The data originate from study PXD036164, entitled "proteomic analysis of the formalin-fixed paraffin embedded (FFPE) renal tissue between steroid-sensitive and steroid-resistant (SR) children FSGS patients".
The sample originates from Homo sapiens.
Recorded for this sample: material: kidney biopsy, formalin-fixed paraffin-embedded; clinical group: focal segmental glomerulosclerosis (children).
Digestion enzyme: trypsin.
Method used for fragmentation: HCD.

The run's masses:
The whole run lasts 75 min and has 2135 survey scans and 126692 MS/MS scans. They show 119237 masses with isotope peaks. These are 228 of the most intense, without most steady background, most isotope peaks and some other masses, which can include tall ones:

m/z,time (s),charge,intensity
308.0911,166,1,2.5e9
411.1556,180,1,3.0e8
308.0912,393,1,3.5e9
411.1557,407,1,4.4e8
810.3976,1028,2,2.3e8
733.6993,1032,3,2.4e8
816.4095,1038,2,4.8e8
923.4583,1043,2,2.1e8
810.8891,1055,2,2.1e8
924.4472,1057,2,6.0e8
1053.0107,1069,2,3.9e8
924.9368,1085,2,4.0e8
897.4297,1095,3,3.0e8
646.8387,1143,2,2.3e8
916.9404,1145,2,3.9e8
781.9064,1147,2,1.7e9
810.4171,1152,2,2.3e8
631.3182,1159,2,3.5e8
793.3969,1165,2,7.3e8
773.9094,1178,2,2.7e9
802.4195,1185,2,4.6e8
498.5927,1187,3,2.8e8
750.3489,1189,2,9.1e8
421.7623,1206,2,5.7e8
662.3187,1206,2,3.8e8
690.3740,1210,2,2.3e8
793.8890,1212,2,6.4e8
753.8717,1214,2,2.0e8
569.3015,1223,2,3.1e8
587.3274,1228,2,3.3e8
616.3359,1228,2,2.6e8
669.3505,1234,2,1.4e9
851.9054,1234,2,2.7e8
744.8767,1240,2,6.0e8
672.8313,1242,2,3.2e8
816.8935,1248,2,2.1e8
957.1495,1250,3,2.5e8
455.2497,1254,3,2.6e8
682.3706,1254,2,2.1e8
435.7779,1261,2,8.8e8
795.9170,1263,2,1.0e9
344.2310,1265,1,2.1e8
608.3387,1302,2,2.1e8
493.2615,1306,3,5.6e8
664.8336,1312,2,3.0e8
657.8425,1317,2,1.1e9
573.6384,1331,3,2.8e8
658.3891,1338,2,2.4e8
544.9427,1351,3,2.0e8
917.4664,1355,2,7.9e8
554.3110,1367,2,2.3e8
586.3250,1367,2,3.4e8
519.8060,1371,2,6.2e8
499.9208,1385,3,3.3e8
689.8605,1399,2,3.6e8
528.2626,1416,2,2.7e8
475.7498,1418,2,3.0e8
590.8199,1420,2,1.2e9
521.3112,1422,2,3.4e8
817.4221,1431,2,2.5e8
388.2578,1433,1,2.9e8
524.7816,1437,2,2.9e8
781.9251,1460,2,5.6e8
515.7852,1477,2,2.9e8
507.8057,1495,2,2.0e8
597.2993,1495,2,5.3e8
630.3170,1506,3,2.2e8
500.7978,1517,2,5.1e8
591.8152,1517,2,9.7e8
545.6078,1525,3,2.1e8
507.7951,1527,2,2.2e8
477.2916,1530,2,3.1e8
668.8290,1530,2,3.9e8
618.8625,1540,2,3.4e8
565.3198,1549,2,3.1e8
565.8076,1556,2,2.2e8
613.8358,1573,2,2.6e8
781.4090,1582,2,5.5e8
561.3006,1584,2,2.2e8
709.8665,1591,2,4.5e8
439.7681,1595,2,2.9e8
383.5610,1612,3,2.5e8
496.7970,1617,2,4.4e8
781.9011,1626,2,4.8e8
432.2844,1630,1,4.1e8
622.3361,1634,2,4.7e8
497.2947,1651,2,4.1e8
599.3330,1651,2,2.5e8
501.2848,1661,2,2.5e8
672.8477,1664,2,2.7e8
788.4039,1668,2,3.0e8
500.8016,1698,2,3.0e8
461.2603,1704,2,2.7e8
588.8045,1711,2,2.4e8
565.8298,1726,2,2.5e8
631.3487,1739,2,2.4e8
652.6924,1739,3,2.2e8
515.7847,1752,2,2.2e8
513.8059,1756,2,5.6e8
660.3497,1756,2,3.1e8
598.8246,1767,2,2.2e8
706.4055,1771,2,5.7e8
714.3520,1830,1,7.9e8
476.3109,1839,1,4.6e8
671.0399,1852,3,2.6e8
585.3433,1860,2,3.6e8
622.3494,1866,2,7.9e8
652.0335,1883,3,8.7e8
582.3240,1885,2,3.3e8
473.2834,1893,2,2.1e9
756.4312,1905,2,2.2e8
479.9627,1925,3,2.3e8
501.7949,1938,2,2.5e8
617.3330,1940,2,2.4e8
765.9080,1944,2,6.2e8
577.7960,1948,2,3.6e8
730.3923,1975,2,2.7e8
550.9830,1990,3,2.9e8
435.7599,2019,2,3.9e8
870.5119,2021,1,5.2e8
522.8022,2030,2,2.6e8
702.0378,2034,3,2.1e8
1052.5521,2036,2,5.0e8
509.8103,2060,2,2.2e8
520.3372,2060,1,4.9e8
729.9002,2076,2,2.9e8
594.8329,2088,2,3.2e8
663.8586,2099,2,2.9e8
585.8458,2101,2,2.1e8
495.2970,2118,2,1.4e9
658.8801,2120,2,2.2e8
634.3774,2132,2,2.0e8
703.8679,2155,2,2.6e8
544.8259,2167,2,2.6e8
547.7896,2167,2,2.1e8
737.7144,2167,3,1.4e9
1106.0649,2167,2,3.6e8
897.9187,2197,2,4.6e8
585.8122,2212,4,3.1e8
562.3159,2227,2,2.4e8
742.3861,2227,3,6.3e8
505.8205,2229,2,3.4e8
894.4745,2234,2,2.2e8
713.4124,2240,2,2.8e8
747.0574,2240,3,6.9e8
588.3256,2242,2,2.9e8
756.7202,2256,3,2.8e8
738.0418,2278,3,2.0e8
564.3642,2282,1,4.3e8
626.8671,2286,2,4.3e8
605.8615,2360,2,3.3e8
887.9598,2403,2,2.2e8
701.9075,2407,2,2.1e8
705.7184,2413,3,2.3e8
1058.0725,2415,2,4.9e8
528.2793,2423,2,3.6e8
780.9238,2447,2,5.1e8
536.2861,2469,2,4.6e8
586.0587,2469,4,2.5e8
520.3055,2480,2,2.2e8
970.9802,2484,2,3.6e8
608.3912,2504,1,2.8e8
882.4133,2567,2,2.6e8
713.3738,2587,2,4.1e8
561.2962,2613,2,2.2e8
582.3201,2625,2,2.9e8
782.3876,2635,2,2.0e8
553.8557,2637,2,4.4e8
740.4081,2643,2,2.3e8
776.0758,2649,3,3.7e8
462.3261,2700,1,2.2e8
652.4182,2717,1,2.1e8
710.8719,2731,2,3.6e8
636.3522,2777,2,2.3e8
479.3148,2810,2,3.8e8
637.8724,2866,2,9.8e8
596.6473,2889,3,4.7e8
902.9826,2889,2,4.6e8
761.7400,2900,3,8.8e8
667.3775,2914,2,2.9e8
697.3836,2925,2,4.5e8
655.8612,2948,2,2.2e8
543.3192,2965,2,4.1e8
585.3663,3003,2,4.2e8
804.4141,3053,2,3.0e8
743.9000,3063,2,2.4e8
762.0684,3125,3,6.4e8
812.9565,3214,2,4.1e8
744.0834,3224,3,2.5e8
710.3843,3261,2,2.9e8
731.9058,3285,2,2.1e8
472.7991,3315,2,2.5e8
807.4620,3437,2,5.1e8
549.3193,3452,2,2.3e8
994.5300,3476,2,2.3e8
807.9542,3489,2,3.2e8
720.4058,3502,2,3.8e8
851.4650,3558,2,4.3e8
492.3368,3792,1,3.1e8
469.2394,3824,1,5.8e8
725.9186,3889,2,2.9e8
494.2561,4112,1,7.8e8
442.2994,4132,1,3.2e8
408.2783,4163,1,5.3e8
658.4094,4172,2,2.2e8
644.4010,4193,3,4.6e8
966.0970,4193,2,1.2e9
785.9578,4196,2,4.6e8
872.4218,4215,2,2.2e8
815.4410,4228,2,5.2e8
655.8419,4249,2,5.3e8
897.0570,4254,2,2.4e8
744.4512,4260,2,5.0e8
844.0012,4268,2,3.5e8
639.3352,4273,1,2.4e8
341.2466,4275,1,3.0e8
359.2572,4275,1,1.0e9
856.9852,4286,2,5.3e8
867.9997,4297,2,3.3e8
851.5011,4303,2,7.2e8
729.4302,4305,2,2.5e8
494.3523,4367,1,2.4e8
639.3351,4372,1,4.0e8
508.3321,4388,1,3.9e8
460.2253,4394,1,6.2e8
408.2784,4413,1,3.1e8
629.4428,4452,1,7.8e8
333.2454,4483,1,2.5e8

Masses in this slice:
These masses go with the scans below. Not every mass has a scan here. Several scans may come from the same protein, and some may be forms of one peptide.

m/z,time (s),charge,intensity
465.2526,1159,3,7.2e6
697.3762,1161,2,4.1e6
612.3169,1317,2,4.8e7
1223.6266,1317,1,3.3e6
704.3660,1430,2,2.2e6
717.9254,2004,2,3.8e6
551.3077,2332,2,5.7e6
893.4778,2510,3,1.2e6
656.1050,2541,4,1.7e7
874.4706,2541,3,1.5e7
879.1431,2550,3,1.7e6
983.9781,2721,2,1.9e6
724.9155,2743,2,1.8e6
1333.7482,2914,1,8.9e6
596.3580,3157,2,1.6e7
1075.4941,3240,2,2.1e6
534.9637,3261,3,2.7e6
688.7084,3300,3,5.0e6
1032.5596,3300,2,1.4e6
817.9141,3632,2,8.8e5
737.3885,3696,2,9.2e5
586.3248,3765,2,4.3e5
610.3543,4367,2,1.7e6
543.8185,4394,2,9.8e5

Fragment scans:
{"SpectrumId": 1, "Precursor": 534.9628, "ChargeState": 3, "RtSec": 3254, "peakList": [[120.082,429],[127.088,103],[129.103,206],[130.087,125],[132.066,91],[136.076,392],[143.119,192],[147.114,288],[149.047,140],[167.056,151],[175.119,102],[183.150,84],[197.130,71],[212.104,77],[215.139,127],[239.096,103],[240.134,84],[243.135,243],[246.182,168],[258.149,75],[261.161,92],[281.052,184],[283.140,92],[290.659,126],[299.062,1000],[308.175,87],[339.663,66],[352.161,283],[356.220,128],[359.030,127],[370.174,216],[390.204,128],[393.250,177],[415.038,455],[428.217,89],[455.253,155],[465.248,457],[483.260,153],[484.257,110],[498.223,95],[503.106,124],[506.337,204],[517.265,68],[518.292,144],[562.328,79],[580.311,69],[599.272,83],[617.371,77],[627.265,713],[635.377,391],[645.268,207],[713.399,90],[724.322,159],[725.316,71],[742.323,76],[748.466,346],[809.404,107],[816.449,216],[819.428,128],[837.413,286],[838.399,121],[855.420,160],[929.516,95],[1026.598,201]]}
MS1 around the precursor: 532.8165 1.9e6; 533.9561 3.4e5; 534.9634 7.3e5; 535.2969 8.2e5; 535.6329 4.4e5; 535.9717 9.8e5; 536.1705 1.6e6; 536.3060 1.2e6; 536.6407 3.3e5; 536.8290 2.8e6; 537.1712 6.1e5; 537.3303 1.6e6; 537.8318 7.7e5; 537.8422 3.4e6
Matched peaks: 120.082: imm(F) | 129.103: y1-H2O | 130.087: y1-NH3 | 147.114: y1 | 197.130: y3²⁺ | 246.182: y2 | 356.220: int LIE | 390.204: int ELF | 393.250: y3 | 498.223: b4-H2O | 506.337: y4 | 617.371: y5-H2O | 627.265: b5-H2O | 635.377: y5 | 645.268: b5 | 724.322: b6-H2O | 742.323: b6 | 748.466: y6 | 837.413: b7-H2O | 838.399: b7-NH3 | 855.420: b7
Putative peptide: EEDK(+14.02)EPLIELFVK
Chance of being right: 40%
Alternatives: E(+14.02)EDKEPLIELFVK (prob. 15%); EE(+14.02)DKEPLIELFVK (prob. 15%); EED(+14.02)KEPLIELFVK (prob. 10%)
Same sequence; the site is what is uncertain.

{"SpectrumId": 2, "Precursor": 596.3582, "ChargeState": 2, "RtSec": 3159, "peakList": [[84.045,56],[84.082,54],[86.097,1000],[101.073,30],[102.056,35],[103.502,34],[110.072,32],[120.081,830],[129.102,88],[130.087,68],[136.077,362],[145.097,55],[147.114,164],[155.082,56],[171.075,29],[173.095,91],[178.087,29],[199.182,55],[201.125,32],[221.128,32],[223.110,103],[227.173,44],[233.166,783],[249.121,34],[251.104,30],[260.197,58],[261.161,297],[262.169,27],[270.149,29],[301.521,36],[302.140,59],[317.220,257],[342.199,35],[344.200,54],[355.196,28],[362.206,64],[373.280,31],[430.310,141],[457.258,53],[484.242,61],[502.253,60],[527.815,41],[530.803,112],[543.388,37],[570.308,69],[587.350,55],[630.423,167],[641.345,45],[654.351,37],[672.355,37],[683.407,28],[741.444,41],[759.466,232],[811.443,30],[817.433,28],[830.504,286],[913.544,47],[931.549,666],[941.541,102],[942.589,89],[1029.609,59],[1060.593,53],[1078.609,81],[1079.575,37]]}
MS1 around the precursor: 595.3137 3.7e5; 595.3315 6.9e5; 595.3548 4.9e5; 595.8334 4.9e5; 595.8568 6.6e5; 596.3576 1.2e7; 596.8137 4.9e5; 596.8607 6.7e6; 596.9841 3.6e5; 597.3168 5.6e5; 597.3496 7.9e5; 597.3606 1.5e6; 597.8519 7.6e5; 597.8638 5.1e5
Matched peaks: 84.045: imm(E-H2O) | 84.082: imm(K-NH3) | 86.097: imm(L/I) | 102.056: imm(E) | 120.081: imm(F) | 129.102: y1-H2O | 130.087: y1-NH3 | 147.114: y1 | 201.125: int SL | 233.166: a2 | 260.197: y2 | 261.161: b2 | 317.220: y3 | 344.200: b3-H2O | 362.206: b3 | 430.310: y4 | 530.803: y10-H2O²⁺ | 543.388: y5 | 587.350: precursor-H2O²⁺ | 630.423: y6 | 741.444: y7-H2O | 759.466: y7 | 830.504: y8 | 913.544: y9-H2O | 931.549: y9 | 1078.609: y10
Putative peptide: LFTAESLIGLK
Chance of being right: 99%
Alternatives: none found

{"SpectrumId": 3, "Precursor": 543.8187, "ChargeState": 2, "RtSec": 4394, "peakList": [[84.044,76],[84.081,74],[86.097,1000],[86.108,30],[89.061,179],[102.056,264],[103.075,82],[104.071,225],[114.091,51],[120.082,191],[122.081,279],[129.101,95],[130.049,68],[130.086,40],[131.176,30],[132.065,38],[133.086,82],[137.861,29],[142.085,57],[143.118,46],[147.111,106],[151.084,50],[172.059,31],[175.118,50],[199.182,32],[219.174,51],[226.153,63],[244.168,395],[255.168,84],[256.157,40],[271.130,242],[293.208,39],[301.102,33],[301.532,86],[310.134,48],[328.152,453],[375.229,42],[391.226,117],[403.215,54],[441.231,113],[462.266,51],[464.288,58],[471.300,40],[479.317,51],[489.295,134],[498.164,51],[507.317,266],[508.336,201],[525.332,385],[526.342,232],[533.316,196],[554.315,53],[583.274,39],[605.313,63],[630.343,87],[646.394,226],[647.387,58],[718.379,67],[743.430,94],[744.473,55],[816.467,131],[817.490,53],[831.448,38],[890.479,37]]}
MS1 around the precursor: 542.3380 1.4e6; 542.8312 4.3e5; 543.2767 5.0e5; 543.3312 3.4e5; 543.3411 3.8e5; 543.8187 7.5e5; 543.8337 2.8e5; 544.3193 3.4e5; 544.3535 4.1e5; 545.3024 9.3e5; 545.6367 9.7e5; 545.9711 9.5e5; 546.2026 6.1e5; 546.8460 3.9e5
Matched peaks: 84.044: imm(E-H2O) | 84.081: imm(K-NH3) | 86.097: imm(L/I) | 102.056: imm(E) | 114.091: a1 | 120.082: imm(F) | 129.101: y1-H2O | 130.086: y1-NH3 | 142.085: b1 | 147.111: y1 | 226.153: y2-H2O | 244.168: y2 | 271.130: b2 | 310.134: b3-H2O | 328.152: b3 | 441.231: b4 | 462.266: y4 | 533.316: y5 | 554.315: b5 | 646.394: y6
Putative peptide: (+27.99)-IEGLLAAFPK
Chance of being right: 90%
Alternatives: none found

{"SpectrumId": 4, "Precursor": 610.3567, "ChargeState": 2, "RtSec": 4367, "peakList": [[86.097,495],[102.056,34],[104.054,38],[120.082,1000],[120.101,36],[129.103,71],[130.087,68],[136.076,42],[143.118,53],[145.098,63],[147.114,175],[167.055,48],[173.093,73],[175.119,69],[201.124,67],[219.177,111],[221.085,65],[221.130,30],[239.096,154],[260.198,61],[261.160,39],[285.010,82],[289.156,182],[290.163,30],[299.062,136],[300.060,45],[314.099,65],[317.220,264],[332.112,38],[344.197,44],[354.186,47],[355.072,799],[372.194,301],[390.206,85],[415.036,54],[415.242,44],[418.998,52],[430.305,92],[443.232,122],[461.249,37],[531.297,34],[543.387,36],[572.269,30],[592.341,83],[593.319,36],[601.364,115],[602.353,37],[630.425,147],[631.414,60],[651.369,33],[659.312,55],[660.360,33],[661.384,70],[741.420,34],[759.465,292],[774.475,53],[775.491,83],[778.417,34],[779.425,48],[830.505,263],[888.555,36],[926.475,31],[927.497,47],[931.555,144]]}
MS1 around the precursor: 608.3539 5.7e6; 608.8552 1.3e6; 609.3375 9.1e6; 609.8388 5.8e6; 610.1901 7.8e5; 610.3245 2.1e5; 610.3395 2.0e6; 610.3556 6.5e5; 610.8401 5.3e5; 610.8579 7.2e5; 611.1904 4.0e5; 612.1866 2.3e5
Relative to scan 2, the neutral mass is about 28.00 Da heavier. The peaks in common include that scan's y2, y3, y4, y5, y6, y7, y8 and y9. Shifted by that mass: scan 2's b2 to 289.156, b3 to 390.206.
Matched peaks: 86.097: imm(L/I) | 102.056: imm(E) | 120.082: imm(F) | 129.103: y1-H2O | 130.087: y1-NH3 | 145.098: int TA-CO | 147.114: y1 | 173.093: int TA | 201.124: int SL | 260.198: y2 | 261.160: a2 | 289.156: b2 | 317.220: y3 | 372.194: b3-H2O | 390.206: b3 | 430.305: y4 | 443.232: b4-H2O | 461.249: b4 | 531.297: y10-NH3²⁺ | 543.387: y5 | 572.269: b5-H2O | 630.425: y6 | 659.312: b6-H2O | 759.465: y7 | 830.505: y8 | 931.555: y9
Putative peptide: (+27.99)-LFTAESLIGLK
Chance of being right: 85%
Alternatives: none found

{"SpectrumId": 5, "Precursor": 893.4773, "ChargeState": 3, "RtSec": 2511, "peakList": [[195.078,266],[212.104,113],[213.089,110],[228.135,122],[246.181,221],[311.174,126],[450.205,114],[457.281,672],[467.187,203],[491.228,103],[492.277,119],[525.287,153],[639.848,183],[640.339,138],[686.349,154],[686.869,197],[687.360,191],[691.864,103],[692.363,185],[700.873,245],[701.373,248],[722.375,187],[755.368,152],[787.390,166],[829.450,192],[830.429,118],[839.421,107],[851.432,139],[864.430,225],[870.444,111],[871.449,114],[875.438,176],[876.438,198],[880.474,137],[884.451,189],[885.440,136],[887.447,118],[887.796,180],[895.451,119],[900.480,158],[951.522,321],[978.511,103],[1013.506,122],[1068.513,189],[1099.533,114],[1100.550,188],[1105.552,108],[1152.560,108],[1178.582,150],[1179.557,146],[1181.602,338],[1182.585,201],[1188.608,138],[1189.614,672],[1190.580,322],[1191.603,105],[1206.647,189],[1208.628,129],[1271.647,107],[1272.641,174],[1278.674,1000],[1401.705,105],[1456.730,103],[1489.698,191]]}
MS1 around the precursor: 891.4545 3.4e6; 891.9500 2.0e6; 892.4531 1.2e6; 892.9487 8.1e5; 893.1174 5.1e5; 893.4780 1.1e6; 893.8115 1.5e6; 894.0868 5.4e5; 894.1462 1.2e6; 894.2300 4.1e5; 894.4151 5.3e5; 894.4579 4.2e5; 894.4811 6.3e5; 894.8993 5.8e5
Matched peaks: 228.135: int NL | 246.181: y2 | 450.205: int PGTH(+57.02) | 639.848: y11²⁺ | 691.864: b13-H2O²⁺ | 692.363: b13-NH3²⁺ | 700.873: b13²⁺ | 701.373: b13²⁺ M+1 | 787.390: y13²⁺ | 864.430: y15²⁺ | 871.449: b16²⁺ | 880.474: b8 | 887.447: precursor-H2O³⁺ | 887.796: precursor-NH3³⁺ | 951.522: b9 | 978.511: b18²⁺ | 1013.506: y18²⁺ | 1100.550: b20-NH3²⁺ | 1181.602: y10 | 1182.585: y21-H2O²⁺ | 1188.608: b12-H2O | 1189.614: b12-NH3 | 1191.603: y21²⁺ | 1206.647: b12 | 1278.674: y11
Putative peptide: KPADLQNLAPGTH(+57.02)PPFITFNSEVK
Chance of being right: 40%
Alternatives: none found

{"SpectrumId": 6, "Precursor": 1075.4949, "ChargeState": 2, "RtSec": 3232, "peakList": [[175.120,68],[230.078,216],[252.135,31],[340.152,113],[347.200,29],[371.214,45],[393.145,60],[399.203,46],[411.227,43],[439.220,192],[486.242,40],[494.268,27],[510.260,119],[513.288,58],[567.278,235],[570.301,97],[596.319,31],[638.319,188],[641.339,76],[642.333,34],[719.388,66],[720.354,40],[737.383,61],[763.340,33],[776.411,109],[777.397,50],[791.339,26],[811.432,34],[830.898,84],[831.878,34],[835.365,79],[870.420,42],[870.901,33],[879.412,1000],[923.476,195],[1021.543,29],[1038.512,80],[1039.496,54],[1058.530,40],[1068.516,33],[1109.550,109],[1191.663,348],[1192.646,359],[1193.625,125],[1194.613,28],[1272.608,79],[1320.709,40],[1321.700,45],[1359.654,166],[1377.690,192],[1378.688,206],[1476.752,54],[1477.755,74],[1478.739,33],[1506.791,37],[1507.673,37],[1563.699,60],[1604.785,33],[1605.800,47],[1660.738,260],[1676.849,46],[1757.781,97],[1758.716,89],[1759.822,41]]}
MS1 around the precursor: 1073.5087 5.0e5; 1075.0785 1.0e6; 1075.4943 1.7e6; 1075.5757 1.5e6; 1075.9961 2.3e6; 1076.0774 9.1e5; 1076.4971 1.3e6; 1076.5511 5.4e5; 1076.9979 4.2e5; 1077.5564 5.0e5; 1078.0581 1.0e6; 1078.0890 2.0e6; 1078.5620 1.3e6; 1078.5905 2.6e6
Matched peaks: 175.120: y1 | 230.078: b2 | 252.135: int PPG | 347.200: y3 | 393.145: b3 | 399.203: int PPGF | 494.268: y4 | 719.388: y6 | 763.340: a7 | 776.411: y7 | 791.339: b7 | 830.898: y15²⁺ | 870.420: y16-H2O²⁺ | 870.901: y16-NH3²⁺ | 879.412: y16²⁺ | 923.476: y8 | 1038.512: y9 | 1109.550: y10 | 1272.608: y11 | 1359.654: y12 | 1563.699: y14
Putative peptide: DNYPPGFSYADFGPQFTAR
Chance of being right: 99%
Alternatives: none found

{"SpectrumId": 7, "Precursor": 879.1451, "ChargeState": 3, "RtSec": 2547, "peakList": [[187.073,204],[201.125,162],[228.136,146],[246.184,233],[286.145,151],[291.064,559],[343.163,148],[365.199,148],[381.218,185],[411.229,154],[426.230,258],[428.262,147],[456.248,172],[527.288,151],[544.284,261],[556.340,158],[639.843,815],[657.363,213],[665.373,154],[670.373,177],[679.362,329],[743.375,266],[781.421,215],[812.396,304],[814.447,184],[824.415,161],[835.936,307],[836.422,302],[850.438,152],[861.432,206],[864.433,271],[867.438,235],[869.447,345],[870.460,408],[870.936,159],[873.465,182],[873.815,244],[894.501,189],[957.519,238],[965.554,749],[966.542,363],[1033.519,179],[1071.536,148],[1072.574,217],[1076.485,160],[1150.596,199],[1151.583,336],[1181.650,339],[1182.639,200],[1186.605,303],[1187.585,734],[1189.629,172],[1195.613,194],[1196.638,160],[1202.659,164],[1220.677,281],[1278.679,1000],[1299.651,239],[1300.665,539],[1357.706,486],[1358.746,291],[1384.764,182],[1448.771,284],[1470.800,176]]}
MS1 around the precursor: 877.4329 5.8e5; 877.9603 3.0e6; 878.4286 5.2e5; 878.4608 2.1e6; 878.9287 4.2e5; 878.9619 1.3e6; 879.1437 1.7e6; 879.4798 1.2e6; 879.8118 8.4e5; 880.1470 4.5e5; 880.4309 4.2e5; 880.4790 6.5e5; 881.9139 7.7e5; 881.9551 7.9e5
Matched peaks: 246.184: y2 | 426.230: b4 | 639.843: y11²⁺ | 679.362: b13²⁺ | 781.421: b7 | 824.415: y7 | 835.936: y15²⁺ | 873.465: precursor-NH3³⁺ | 894.501: b8 | 965.554: b9 | 1186.605: b22-H2O²⁺ | 1189.629: y22-H2O²⁺ | 1195.613: b22²⁺ | 1202.659: b12-H2O | 1220.677: b12 | 1278.679: y11 | 1357.706: b13
Putative peptide: K(+14.02)PADLQNLAPGTHPPFITFNSEVK
Chance of being right: 30%
Alternatives: KPAD(+14.02)LQNLAPGTHPPFITFNSEVK (prob. 10%)
Same sequence; the site is what is uncertain.

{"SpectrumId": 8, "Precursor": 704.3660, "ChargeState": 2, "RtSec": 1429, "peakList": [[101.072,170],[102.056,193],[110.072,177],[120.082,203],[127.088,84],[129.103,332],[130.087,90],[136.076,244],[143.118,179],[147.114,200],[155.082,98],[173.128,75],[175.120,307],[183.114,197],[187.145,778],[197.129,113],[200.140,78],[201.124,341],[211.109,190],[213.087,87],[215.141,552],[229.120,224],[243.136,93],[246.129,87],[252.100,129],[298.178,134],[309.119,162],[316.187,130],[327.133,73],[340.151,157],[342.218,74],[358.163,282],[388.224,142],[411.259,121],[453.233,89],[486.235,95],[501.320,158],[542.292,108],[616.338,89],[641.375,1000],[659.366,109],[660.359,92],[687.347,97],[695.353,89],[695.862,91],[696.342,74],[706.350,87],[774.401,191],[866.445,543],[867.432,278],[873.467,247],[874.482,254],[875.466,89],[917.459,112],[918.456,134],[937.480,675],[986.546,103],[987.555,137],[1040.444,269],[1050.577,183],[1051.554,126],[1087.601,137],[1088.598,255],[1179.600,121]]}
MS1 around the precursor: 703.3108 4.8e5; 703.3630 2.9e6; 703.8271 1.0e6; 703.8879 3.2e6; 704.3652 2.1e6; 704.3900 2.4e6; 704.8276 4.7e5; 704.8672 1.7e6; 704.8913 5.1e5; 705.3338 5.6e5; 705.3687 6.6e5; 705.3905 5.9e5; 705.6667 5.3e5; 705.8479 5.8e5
Matched peaks: 102.056: a1 | 136.076: imm(Y) | 175.120: y1 | 201.124: a2 | 211.109: b2-H2O | 229.120: b2 | 340.151: b3-H2O | 358.163: b3 | 453.233: b4-H2O | 501.320: y4 | 542.292: b5 | 616.338: y5 | 687.347: b6-H2O | 695.353: precursor-H2O²⁺ | 695.862: precursor-NH3²⁺ | 866.445: y7 | 937.480: y8 | 1050.577: y9 | 1179.600: y10
Putative peptide: EVEIAYSDVAK(+27.99)R
Chance of being right: 90%
Alternatives: none found

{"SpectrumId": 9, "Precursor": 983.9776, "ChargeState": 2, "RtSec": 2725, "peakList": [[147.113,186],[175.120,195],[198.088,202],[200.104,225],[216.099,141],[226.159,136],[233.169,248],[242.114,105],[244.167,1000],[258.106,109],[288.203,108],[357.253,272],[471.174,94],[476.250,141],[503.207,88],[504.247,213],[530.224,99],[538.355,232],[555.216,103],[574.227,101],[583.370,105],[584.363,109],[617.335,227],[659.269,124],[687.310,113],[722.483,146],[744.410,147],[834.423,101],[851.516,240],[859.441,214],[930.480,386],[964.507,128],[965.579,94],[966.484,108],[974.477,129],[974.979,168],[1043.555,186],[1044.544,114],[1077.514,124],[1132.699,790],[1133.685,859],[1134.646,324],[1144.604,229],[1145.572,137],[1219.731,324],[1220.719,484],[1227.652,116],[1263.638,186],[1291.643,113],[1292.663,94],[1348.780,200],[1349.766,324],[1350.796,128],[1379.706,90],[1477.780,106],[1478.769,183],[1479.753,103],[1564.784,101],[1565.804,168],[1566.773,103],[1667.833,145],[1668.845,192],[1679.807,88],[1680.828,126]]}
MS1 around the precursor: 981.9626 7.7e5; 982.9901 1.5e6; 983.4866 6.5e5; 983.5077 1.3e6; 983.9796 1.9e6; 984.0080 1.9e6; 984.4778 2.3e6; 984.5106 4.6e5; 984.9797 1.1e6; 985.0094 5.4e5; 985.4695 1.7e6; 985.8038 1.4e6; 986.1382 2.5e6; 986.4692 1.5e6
Matched peaks: 147.113: y1 | 233.169: a2 | 244.167: y2 | 357.253: y3 | 530.224: b5-NH3 | 659.269: b6-NH3 | 744.410: y6 | 859.441: y7 | 930.480: y8 | 974.979: precursor-H2O²⁺ | 1043.555: y9 | 1144.604: y10 | 1227.652: y11-CH4SO | 1291.643: y11
Putative peptide: FLDGNEM(+15.99)TLADC(+57.02)NLLPK
Chance of being right: 99%
Alternatives: none found

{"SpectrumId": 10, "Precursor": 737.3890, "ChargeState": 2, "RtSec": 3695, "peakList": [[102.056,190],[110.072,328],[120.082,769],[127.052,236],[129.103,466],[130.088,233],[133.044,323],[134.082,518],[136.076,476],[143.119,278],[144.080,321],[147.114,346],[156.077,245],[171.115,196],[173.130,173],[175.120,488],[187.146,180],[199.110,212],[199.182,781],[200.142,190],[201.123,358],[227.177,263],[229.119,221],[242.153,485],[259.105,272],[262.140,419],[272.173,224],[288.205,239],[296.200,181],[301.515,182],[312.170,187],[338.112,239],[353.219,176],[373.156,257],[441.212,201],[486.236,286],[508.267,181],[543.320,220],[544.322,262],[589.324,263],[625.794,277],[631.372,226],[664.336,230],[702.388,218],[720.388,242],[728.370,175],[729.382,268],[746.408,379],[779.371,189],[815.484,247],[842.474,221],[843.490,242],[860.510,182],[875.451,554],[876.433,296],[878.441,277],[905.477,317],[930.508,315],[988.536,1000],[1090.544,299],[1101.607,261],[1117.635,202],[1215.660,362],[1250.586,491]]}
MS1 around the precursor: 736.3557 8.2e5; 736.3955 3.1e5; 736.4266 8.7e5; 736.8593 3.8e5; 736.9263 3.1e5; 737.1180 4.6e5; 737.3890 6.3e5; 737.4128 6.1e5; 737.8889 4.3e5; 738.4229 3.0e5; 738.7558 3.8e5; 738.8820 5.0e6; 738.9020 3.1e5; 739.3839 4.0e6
Matched peaks: 102.056: imm(E) | 175.120: y1 | 259.105: b2 | 288.205: y2 | 486.236: b4 | 631.372: y5 | 728.370: b6 | 729.382: y6-NH3 | 746.408: y6 | 875.451: y7 | 988.536: y8 | 1101.607: y9 | 1215.660: y10
Putative peptide: (+57.02)-NSNILEDLETLR
Chance of being right: 65%
Alternatives: none found

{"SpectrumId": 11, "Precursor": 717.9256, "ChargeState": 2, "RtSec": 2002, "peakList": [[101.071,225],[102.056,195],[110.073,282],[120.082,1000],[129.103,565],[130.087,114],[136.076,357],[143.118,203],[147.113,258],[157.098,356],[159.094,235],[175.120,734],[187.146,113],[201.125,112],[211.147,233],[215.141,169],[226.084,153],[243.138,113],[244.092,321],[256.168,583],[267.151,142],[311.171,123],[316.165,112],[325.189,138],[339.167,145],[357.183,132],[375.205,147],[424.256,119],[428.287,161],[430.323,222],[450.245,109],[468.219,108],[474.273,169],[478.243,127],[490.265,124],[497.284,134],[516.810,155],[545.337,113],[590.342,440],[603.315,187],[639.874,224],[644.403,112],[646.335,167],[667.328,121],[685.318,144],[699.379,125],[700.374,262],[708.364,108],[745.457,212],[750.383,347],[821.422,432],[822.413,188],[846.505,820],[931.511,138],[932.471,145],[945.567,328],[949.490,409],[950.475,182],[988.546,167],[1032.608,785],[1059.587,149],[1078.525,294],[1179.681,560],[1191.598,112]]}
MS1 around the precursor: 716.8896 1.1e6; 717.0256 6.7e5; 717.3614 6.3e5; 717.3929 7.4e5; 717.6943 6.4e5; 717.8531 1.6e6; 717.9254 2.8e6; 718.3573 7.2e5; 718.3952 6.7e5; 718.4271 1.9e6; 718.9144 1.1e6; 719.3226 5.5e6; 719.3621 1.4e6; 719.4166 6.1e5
Matched peaks: none made
Putative peptide: unidentified

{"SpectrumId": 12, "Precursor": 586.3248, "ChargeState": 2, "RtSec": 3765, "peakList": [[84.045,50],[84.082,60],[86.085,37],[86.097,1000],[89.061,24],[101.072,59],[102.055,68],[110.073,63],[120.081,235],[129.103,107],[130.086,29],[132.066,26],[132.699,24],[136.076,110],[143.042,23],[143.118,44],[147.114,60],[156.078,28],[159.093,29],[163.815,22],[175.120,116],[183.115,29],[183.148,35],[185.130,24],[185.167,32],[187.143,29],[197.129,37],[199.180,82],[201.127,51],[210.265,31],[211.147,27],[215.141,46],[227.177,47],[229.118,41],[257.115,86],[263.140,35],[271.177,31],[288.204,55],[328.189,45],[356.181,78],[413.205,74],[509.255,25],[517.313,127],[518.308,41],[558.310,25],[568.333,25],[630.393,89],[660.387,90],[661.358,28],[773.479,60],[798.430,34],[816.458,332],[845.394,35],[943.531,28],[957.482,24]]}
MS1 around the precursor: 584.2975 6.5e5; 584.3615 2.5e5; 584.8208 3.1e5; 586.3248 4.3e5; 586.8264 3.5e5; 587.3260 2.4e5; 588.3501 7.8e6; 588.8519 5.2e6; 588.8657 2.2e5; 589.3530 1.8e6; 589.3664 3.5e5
Matched peaks: 84.045: imm(E-H2O) | 86.097: imm(L/I) | 102.055: imm(E) | 175.120: y1 | 185.130: int AL | 229.118: a2 | 257.115: b2 | 271.177: y2-NH3 | 288.204: y2 | 328.189: a3 | 356.181: b3 | 413.205: b4 | 517.313: y5 | 630.393: y6 | 816.458: y8
Putative peptide: (+27.99)-DLVGELGTALR
Chance of being right: 85%
Alternatives: none found

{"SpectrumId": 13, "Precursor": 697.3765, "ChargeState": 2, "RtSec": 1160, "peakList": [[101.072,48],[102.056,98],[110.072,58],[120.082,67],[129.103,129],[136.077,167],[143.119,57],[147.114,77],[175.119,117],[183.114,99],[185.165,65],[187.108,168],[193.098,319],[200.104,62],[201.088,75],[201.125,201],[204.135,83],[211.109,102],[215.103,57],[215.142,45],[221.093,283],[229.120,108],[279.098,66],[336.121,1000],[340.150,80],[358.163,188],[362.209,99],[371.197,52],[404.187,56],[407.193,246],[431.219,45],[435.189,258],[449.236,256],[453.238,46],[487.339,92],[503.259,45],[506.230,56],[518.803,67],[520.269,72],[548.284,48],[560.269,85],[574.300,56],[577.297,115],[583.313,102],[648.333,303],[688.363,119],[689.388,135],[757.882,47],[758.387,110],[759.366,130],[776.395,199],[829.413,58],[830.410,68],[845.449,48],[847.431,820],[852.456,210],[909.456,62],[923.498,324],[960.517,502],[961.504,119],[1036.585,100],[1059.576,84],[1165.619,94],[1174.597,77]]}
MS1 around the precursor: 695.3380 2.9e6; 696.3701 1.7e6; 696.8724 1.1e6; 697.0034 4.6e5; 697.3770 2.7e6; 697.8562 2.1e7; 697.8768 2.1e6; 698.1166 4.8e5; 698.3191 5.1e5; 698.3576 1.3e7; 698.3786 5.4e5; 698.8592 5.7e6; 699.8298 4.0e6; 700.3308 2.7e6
Against scan 8, the neutral mass is about 13.98 Da lighter. The peaks in common include that scan's b2, b3 and y1. Shifted by that mass: that scan's y4 to 487.339, y7 to 852.456, y8 to 923.498, y9 to 1036.585, y10 to 1165.619.
Matched peaks: 102.056: a1 | 136.077: imm(Y) | 175.119: y1 | 201.125: a2 | 211.109: b2-H2O | 229.120: b2 | 340.150: b3-H2O | 358.163: b3 | 453.238: b4-H2O | 487.339: y4 | 518.803: y9²⁺ | 574.300: y10-H2O²⁺ | 583.313: y10²⁺ | 688.363: precursor-H2O²⁺ | 689.388: y6 | 852.456: y7 | 923.498: y8 | 1036.585: y9 | 1165.619: y10
Putative peptide: EVEIAYSDVAK(+14.02)R
Chance of being right: 85%
Alternatives: none found

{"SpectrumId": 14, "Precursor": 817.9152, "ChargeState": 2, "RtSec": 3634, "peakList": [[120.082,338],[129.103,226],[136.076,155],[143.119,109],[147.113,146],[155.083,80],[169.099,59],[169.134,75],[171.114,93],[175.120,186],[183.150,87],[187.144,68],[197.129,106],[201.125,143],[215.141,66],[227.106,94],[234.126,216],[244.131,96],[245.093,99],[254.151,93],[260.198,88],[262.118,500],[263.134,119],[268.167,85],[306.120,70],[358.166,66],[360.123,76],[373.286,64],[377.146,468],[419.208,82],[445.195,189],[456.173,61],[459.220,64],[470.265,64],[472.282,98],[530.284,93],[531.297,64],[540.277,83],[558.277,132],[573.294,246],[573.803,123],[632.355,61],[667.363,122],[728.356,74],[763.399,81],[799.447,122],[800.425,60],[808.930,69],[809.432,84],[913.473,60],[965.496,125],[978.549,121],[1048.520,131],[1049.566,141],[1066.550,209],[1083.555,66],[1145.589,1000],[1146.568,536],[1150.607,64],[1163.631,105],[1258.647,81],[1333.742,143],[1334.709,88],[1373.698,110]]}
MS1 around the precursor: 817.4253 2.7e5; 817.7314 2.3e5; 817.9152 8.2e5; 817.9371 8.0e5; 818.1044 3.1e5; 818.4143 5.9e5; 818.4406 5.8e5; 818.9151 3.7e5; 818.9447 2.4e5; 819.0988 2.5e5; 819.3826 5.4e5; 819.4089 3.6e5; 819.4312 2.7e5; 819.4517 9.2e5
Matched peaks: 120.082: imm(F) | 143.119: int GI-CO | 171.114: int GI | 175.120: y1 | 234.126: a2 | 245.093: b2-NH3 | 254.151: int PK(+27.99) | 262.118: b2 | 360.123: b3-NH3 | 377.146: b3 | 531.297: y4 | 573.294: y9²⁺ | 632.355: y5 | 763.399: y6 | 1048.520: y8 | 1145.589: y9 | 1258.647: y10 | 1373.698: y11
Putative peptide: NFDIPK(+27.99)EMTGIWR
Chance of being right: 90%
Alternatives: none found

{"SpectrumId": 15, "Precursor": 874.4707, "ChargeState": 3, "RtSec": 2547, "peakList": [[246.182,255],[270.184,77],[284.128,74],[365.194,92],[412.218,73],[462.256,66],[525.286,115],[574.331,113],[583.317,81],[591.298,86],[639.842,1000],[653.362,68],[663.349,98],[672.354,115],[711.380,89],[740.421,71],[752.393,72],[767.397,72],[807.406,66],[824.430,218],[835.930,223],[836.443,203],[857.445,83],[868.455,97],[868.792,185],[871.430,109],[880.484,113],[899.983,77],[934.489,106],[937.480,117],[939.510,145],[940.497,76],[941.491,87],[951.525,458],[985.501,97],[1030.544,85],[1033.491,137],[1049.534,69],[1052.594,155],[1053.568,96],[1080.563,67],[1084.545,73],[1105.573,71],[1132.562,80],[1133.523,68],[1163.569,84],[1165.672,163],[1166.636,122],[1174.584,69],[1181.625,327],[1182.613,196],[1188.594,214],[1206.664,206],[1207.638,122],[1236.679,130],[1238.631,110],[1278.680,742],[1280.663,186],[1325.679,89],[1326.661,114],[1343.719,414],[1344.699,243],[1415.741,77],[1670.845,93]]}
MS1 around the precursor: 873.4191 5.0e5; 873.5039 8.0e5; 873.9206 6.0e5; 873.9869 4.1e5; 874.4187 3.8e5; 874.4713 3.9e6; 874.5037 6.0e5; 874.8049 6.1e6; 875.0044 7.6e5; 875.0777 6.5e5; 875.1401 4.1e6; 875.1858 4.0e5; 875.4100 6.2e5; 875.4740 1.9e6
Matched peaks: 246.182: y2 | 412.218: b4 | 462.256: y4 | 639.842: y11²⁺ | 653.362: b6 | 663.349: b13-H2O²⁺ | 672.354: b13²⁺ | 767.397: b7 | 824.430: y7 | 835.930: y15²⁺ | 868.455: precursor-H2O³⁺ | 868.792: precursor-NH3³⁺ | 880.484: b8 | 934.489: b9-NH3 | 937.480: y8 | 941.491: b18-NH3²⁺ | 951.525: b9 | 1080.563: b20²⁺ | 1105.573: y20²⁺ | 1181.625: y10 | 1188.594: b22²⁺ | 1206.664: b12 | 1238.631: y23-NH3²⁺ | 1278.680: y11 | 1325.679: b13-H2O | 1326.661: b13-NH3 | 1343.719: b13 | 1415.741: y12 | 1670.845: y15
Putative peptide: KPADLQNLAPGTHPPFITFNSEVK
Chance of being right: 99%
Alternatives: none found

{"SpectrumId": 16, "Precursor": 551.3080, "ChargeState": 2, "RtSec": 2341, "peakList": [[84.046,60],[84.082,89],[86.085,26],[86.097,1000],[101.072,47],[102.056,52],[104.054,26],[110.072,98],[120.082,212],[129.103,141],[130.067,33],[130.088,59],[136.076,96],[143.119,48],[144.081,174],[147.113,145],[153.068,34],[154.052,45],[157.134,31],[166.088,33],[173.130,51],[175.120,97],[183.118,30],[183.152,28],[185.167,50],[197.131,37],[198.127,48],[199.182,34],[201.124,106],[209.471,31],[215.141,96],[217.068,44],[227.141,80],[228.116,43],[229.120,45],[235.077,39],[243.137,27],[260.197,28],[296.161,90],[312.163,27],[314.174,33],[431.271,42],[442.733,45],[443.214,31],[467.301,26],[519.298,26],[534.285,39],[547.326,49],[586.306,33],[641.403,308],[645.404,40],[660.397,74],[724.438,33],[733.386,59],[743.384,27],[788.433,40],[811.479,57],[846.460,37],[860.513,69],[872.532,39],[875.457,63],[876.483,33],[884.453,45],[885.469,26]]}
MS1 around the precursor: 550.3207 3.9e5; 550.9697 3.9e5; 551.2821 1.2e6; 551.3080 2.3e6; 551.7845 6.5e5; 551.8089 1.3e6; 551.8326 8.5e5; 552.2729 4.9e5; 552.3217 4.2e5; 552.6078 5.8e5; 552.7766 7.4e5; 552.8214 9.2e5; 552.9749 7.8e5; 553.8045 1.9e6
Matched peaks: 84.082: imm(K-NH3) | 86.097: imm(L/I) | 104.054: imm(M) | 129.103: y1-H2O | 130.088: y1-NH3 | 147.113: y1 | 227.141: b2 | 260.197: y2 | 296.161: b3-H2O | 314.174: b3 | 641.403: y6 | 724.438: y7-CH4SO | 788.433: y7 | 875.457: y8
Putative peptide: (+42.01)-ALSM(+15.99)PLNGLK
Chance of being right: 99%
Alternatives: none found

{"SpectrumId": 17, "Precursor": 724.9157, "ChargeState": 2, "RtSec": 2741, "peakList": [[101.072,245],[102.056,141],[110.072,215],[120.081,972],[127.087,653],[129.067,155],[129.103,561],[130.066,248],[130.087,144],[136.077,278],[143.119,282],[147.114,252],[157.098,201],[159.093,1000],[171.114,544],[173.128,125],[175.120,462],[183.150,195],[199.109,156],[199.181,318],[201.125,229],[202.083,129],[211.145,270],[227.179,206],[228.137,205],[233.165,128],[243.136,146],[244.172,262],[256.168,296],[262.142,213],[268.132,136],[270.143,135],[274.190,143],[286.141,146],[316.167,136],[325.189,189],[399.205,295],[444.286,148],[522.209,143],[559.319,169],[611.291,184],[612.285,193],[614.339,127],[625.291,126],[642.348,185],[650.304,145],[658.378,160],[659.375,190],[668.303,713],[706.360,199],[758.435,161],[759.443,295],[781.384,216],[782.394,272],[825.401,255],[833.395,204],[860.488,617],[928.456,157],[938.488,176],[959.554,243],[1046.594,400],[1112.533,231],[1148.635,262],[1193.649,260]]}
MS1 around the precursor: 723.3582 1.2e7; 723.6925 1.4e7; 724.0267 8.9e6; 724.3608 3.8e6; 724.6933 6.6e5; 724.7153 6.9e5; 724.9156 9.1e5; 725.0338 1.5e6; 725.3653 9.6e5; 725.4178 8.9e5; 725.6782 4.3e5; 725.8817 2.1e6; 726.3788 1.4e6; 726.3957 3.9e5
Matched peaks: 120.081: imm(F) | 129.103: a2 | 157.098: b2 | 175.120: y1 | 256.168: b3 | 444.286: y3 | 559.319: y4 | 658.378: y5 | 759.443: y6 | 860.488: y7 | 959.554: y8 | 1046.594: y9 | 1193.649: y10
Putative peptide: GVVFSVTTVDLK(+27.99)R
Chance of being right: 90%
Alternatives: none found

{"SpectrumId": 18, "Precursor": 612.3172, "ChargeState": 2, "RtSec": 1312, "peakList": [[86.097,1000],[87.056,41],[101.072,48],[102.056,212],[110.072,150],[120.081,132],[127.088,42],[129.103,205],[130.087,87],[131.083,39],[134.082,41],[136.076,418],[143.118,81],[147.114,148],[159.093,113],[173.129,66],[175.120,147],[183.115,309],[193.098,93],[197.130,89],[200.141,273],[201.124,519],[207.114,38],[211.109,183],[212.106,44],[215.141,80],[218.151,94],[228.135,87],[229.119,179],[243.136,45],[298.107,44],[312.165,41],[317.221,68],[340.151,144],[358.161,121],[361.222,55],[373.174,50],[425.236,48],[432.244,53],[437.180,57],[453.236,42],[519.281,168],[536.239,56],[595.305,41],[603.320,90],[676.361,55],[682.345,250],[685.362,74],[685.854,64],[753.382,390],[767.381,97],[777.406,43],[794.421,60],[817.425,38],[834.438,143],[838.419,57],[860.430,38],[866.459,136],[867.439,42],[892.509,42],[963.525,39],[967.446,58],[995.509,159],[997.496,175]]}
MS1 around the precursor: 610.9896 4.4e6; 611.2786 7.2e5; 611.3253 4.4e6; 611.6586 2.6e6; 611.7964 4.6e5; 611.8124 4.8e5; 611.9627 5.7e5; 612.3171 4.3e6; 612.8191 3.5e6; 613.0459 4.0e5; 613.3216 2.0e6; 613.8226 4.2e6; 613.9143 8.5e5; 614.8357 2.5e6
Relative to scan 13, the neutral mass is about 170.12 Da lighter. The peaks in common include that scan's b2 and b3. Moved by the same mass: that scan's y4 to 317.221 (y3 here), y6 to 519.281 (y5 here), y7 to 682.345 (y6 here), y8 to 753.382 (y7 here), y9 to 866.459 (y8 here).
Matched peaks: 86.097: imm(L/I) | 102.056: a1 | 129.103: y1-H2O | 130.087: y1-NH3 | 136.076: imm(Y) | 147.114: y1 | 200.141: y2-H2O | 201.124: a2 | 211.109: b2-H2O | 215.141: int EI-CO | 218.151: y2 | 229.119: b2 | 243.136: int EI | 317.221: y3 | 340.151: b3-H2O | 358.161: b3 | 373.174: int SDVA | 432.244: y4 | 453.236: b4-H2O | 519.281: y5 | 682.345: y6 | 753.382: y7 | 866.459: y8 | 995.509: y9
Putative peptide: EVEIAYSDVAK
Chance of being right: 99%
Alternatives: none found

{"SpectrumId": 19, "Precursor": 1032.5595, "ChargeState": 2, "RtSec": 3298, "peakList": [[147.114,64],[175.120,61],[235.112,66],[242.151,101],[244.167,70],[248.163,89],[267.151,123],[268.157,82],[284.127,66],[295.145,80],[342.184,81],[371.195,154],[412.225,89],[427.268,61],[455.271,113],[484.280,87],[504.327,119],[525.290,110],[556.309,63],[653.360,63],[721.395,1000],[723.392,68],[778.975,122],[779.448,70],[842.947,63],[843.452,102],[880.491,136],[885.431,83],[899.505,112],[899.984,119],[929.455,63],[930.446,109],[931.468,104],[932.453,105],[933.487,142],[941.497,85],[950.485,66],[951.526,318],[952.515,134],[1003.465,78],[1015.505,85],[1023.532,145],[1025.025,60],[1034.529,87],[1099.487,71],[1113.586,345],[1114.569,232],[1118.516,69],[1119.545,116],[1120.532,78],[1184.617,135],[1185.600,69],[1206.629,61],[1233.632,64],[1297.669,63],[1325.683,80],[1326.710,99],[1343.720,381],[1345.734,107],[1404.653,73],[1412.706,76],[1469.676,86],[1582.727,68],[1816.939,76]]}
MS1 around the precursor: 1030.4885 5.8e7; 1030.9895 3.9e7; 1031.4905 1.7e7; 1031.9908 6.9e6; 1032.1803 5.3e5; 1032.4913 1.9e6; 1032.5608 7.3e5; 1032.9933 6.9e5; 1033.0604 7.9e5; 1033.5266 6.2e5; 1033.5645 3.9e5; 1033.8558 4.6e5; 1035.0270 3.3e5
Against scan 15, the neutral mass is about 557.29 Da lighter. Shared peaks include scan 15's b4, b6, b8, b9 and b13. Shifted by that mass: that scan's y11 to 721.395 (y6 here).
Matched peaks: 284.127: int PAD | 342.184: int PPF | 412.225: b4 | 455.271: int PPFI | 653.360: b6 | 721.395: y6 | 842.947: b16²⁺ | 843.452: b16²⁺ M+1 | 880.491: b8 | 941.497: y8-H2O | 951.526: b9 | 1023.532: precursor-H2O²⁺ | 1113.586: y10 | 1184.617: y11 | 1206.629: b12 | 1297.669: y12 | 1325.683: b13-H2O | 1343.720: b13
Putative peptide: KPADLQNLAPGTHPPFITF
Chance of being right: 90%
Alternatives: none found

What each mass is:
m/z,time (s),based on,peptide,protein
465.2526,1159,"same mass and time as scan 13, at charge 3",EVEIAYSDVAK(+14.02)R,CLIC4
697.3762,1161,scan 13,EVEIAYSDVAK(+14.02)R,CLIC4
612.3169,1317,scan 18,EVEIAYSDVAK,CLIC4
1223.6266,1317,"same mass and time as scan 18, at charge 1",EVEIAYSDVAK,CLIC4
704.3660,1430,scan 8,EVEIAYSDVAK(+27.99)R,CLIC4
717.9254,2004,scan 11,unknown,-
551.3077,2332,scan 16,(+42.01)-ALSM(+15.99)PLNGLK,CLIC4
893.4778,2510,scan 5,KPADLQNLAPGTH(+57.02)PPFITFNSEVK (only a guess),"CLIC4, if the peptide is right"
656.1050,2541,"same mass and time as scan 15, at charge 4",KPADLQNLAPGTHPPFITFNSEVK,CLIC4
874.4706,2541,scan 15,KPADLQNLAPGTHPPFITFNSEVK,CLIC4
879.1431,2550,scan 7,K(+14.02)PADLQNLAPGTHPPFITFNSEVK (only a guess),"CLIC4, if the peptide is right"
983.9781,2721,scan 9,FLDGNEM(+15.99)TLADC(+57.02)NLLPK,CLIC4
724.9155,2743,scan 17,GVVFSVTTVDLK(+27.99)R,CLIC4
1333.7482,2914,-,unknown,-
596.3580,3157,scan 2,LFTAESLIGLK,ARCN1
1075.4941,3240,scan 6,DNYPPGFSYADFGPQFTAR,FUCA1
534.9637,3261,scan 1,EEDK(+14.02)EPLIELFVK (site uncertain),CLIC4
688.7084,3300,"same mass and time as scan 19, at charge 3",KPADLQNLAPGTHPPFITF,CLIC4
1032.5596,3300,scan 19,KPADLQNLAPGTHPPFITF,CLIC4
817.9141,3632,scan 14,NFDIPK(+27.99)EMTGIWR,CLIC4
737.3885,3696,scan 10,(+57.02)-NSNILEDLETLR (uncertain),"ARCN1, if the peptide is right"
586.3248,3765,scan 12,(+27.99)-DLVGELGTALR,FUCA1
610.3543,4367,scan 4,(+27.99)-LFTAESLIGLK,ARCN1
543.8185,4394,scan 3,(+27.99)-IEGLLAAFPK,ARCN1

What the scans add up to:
- Scans 1, 8, 9, 13, 14, 15, 16, 17, 18 and 19: 9 peptides of Chloride intracellular channel protein 4 (CLIC4, Q9Y696). These scans cover residues 2-24, 49-85, 178-194, 207-219 and 239-250 of its 253 residues. Scans 5 and 7 may belong here too.
- Scans 2, 3 and 4: 2 peptides of Coatomer subunit delta (ARCN1, P48444). These scans cover residues 29-38 and 337-347 of its 511 residues. Scan 10 may belong here too.
- Scans 6 and 12: 2 peptides of Tissue alpha-L-fucosidase (FUCA1, P04066). These scans cover residues 95-113 and 163-173 of its 466 residues.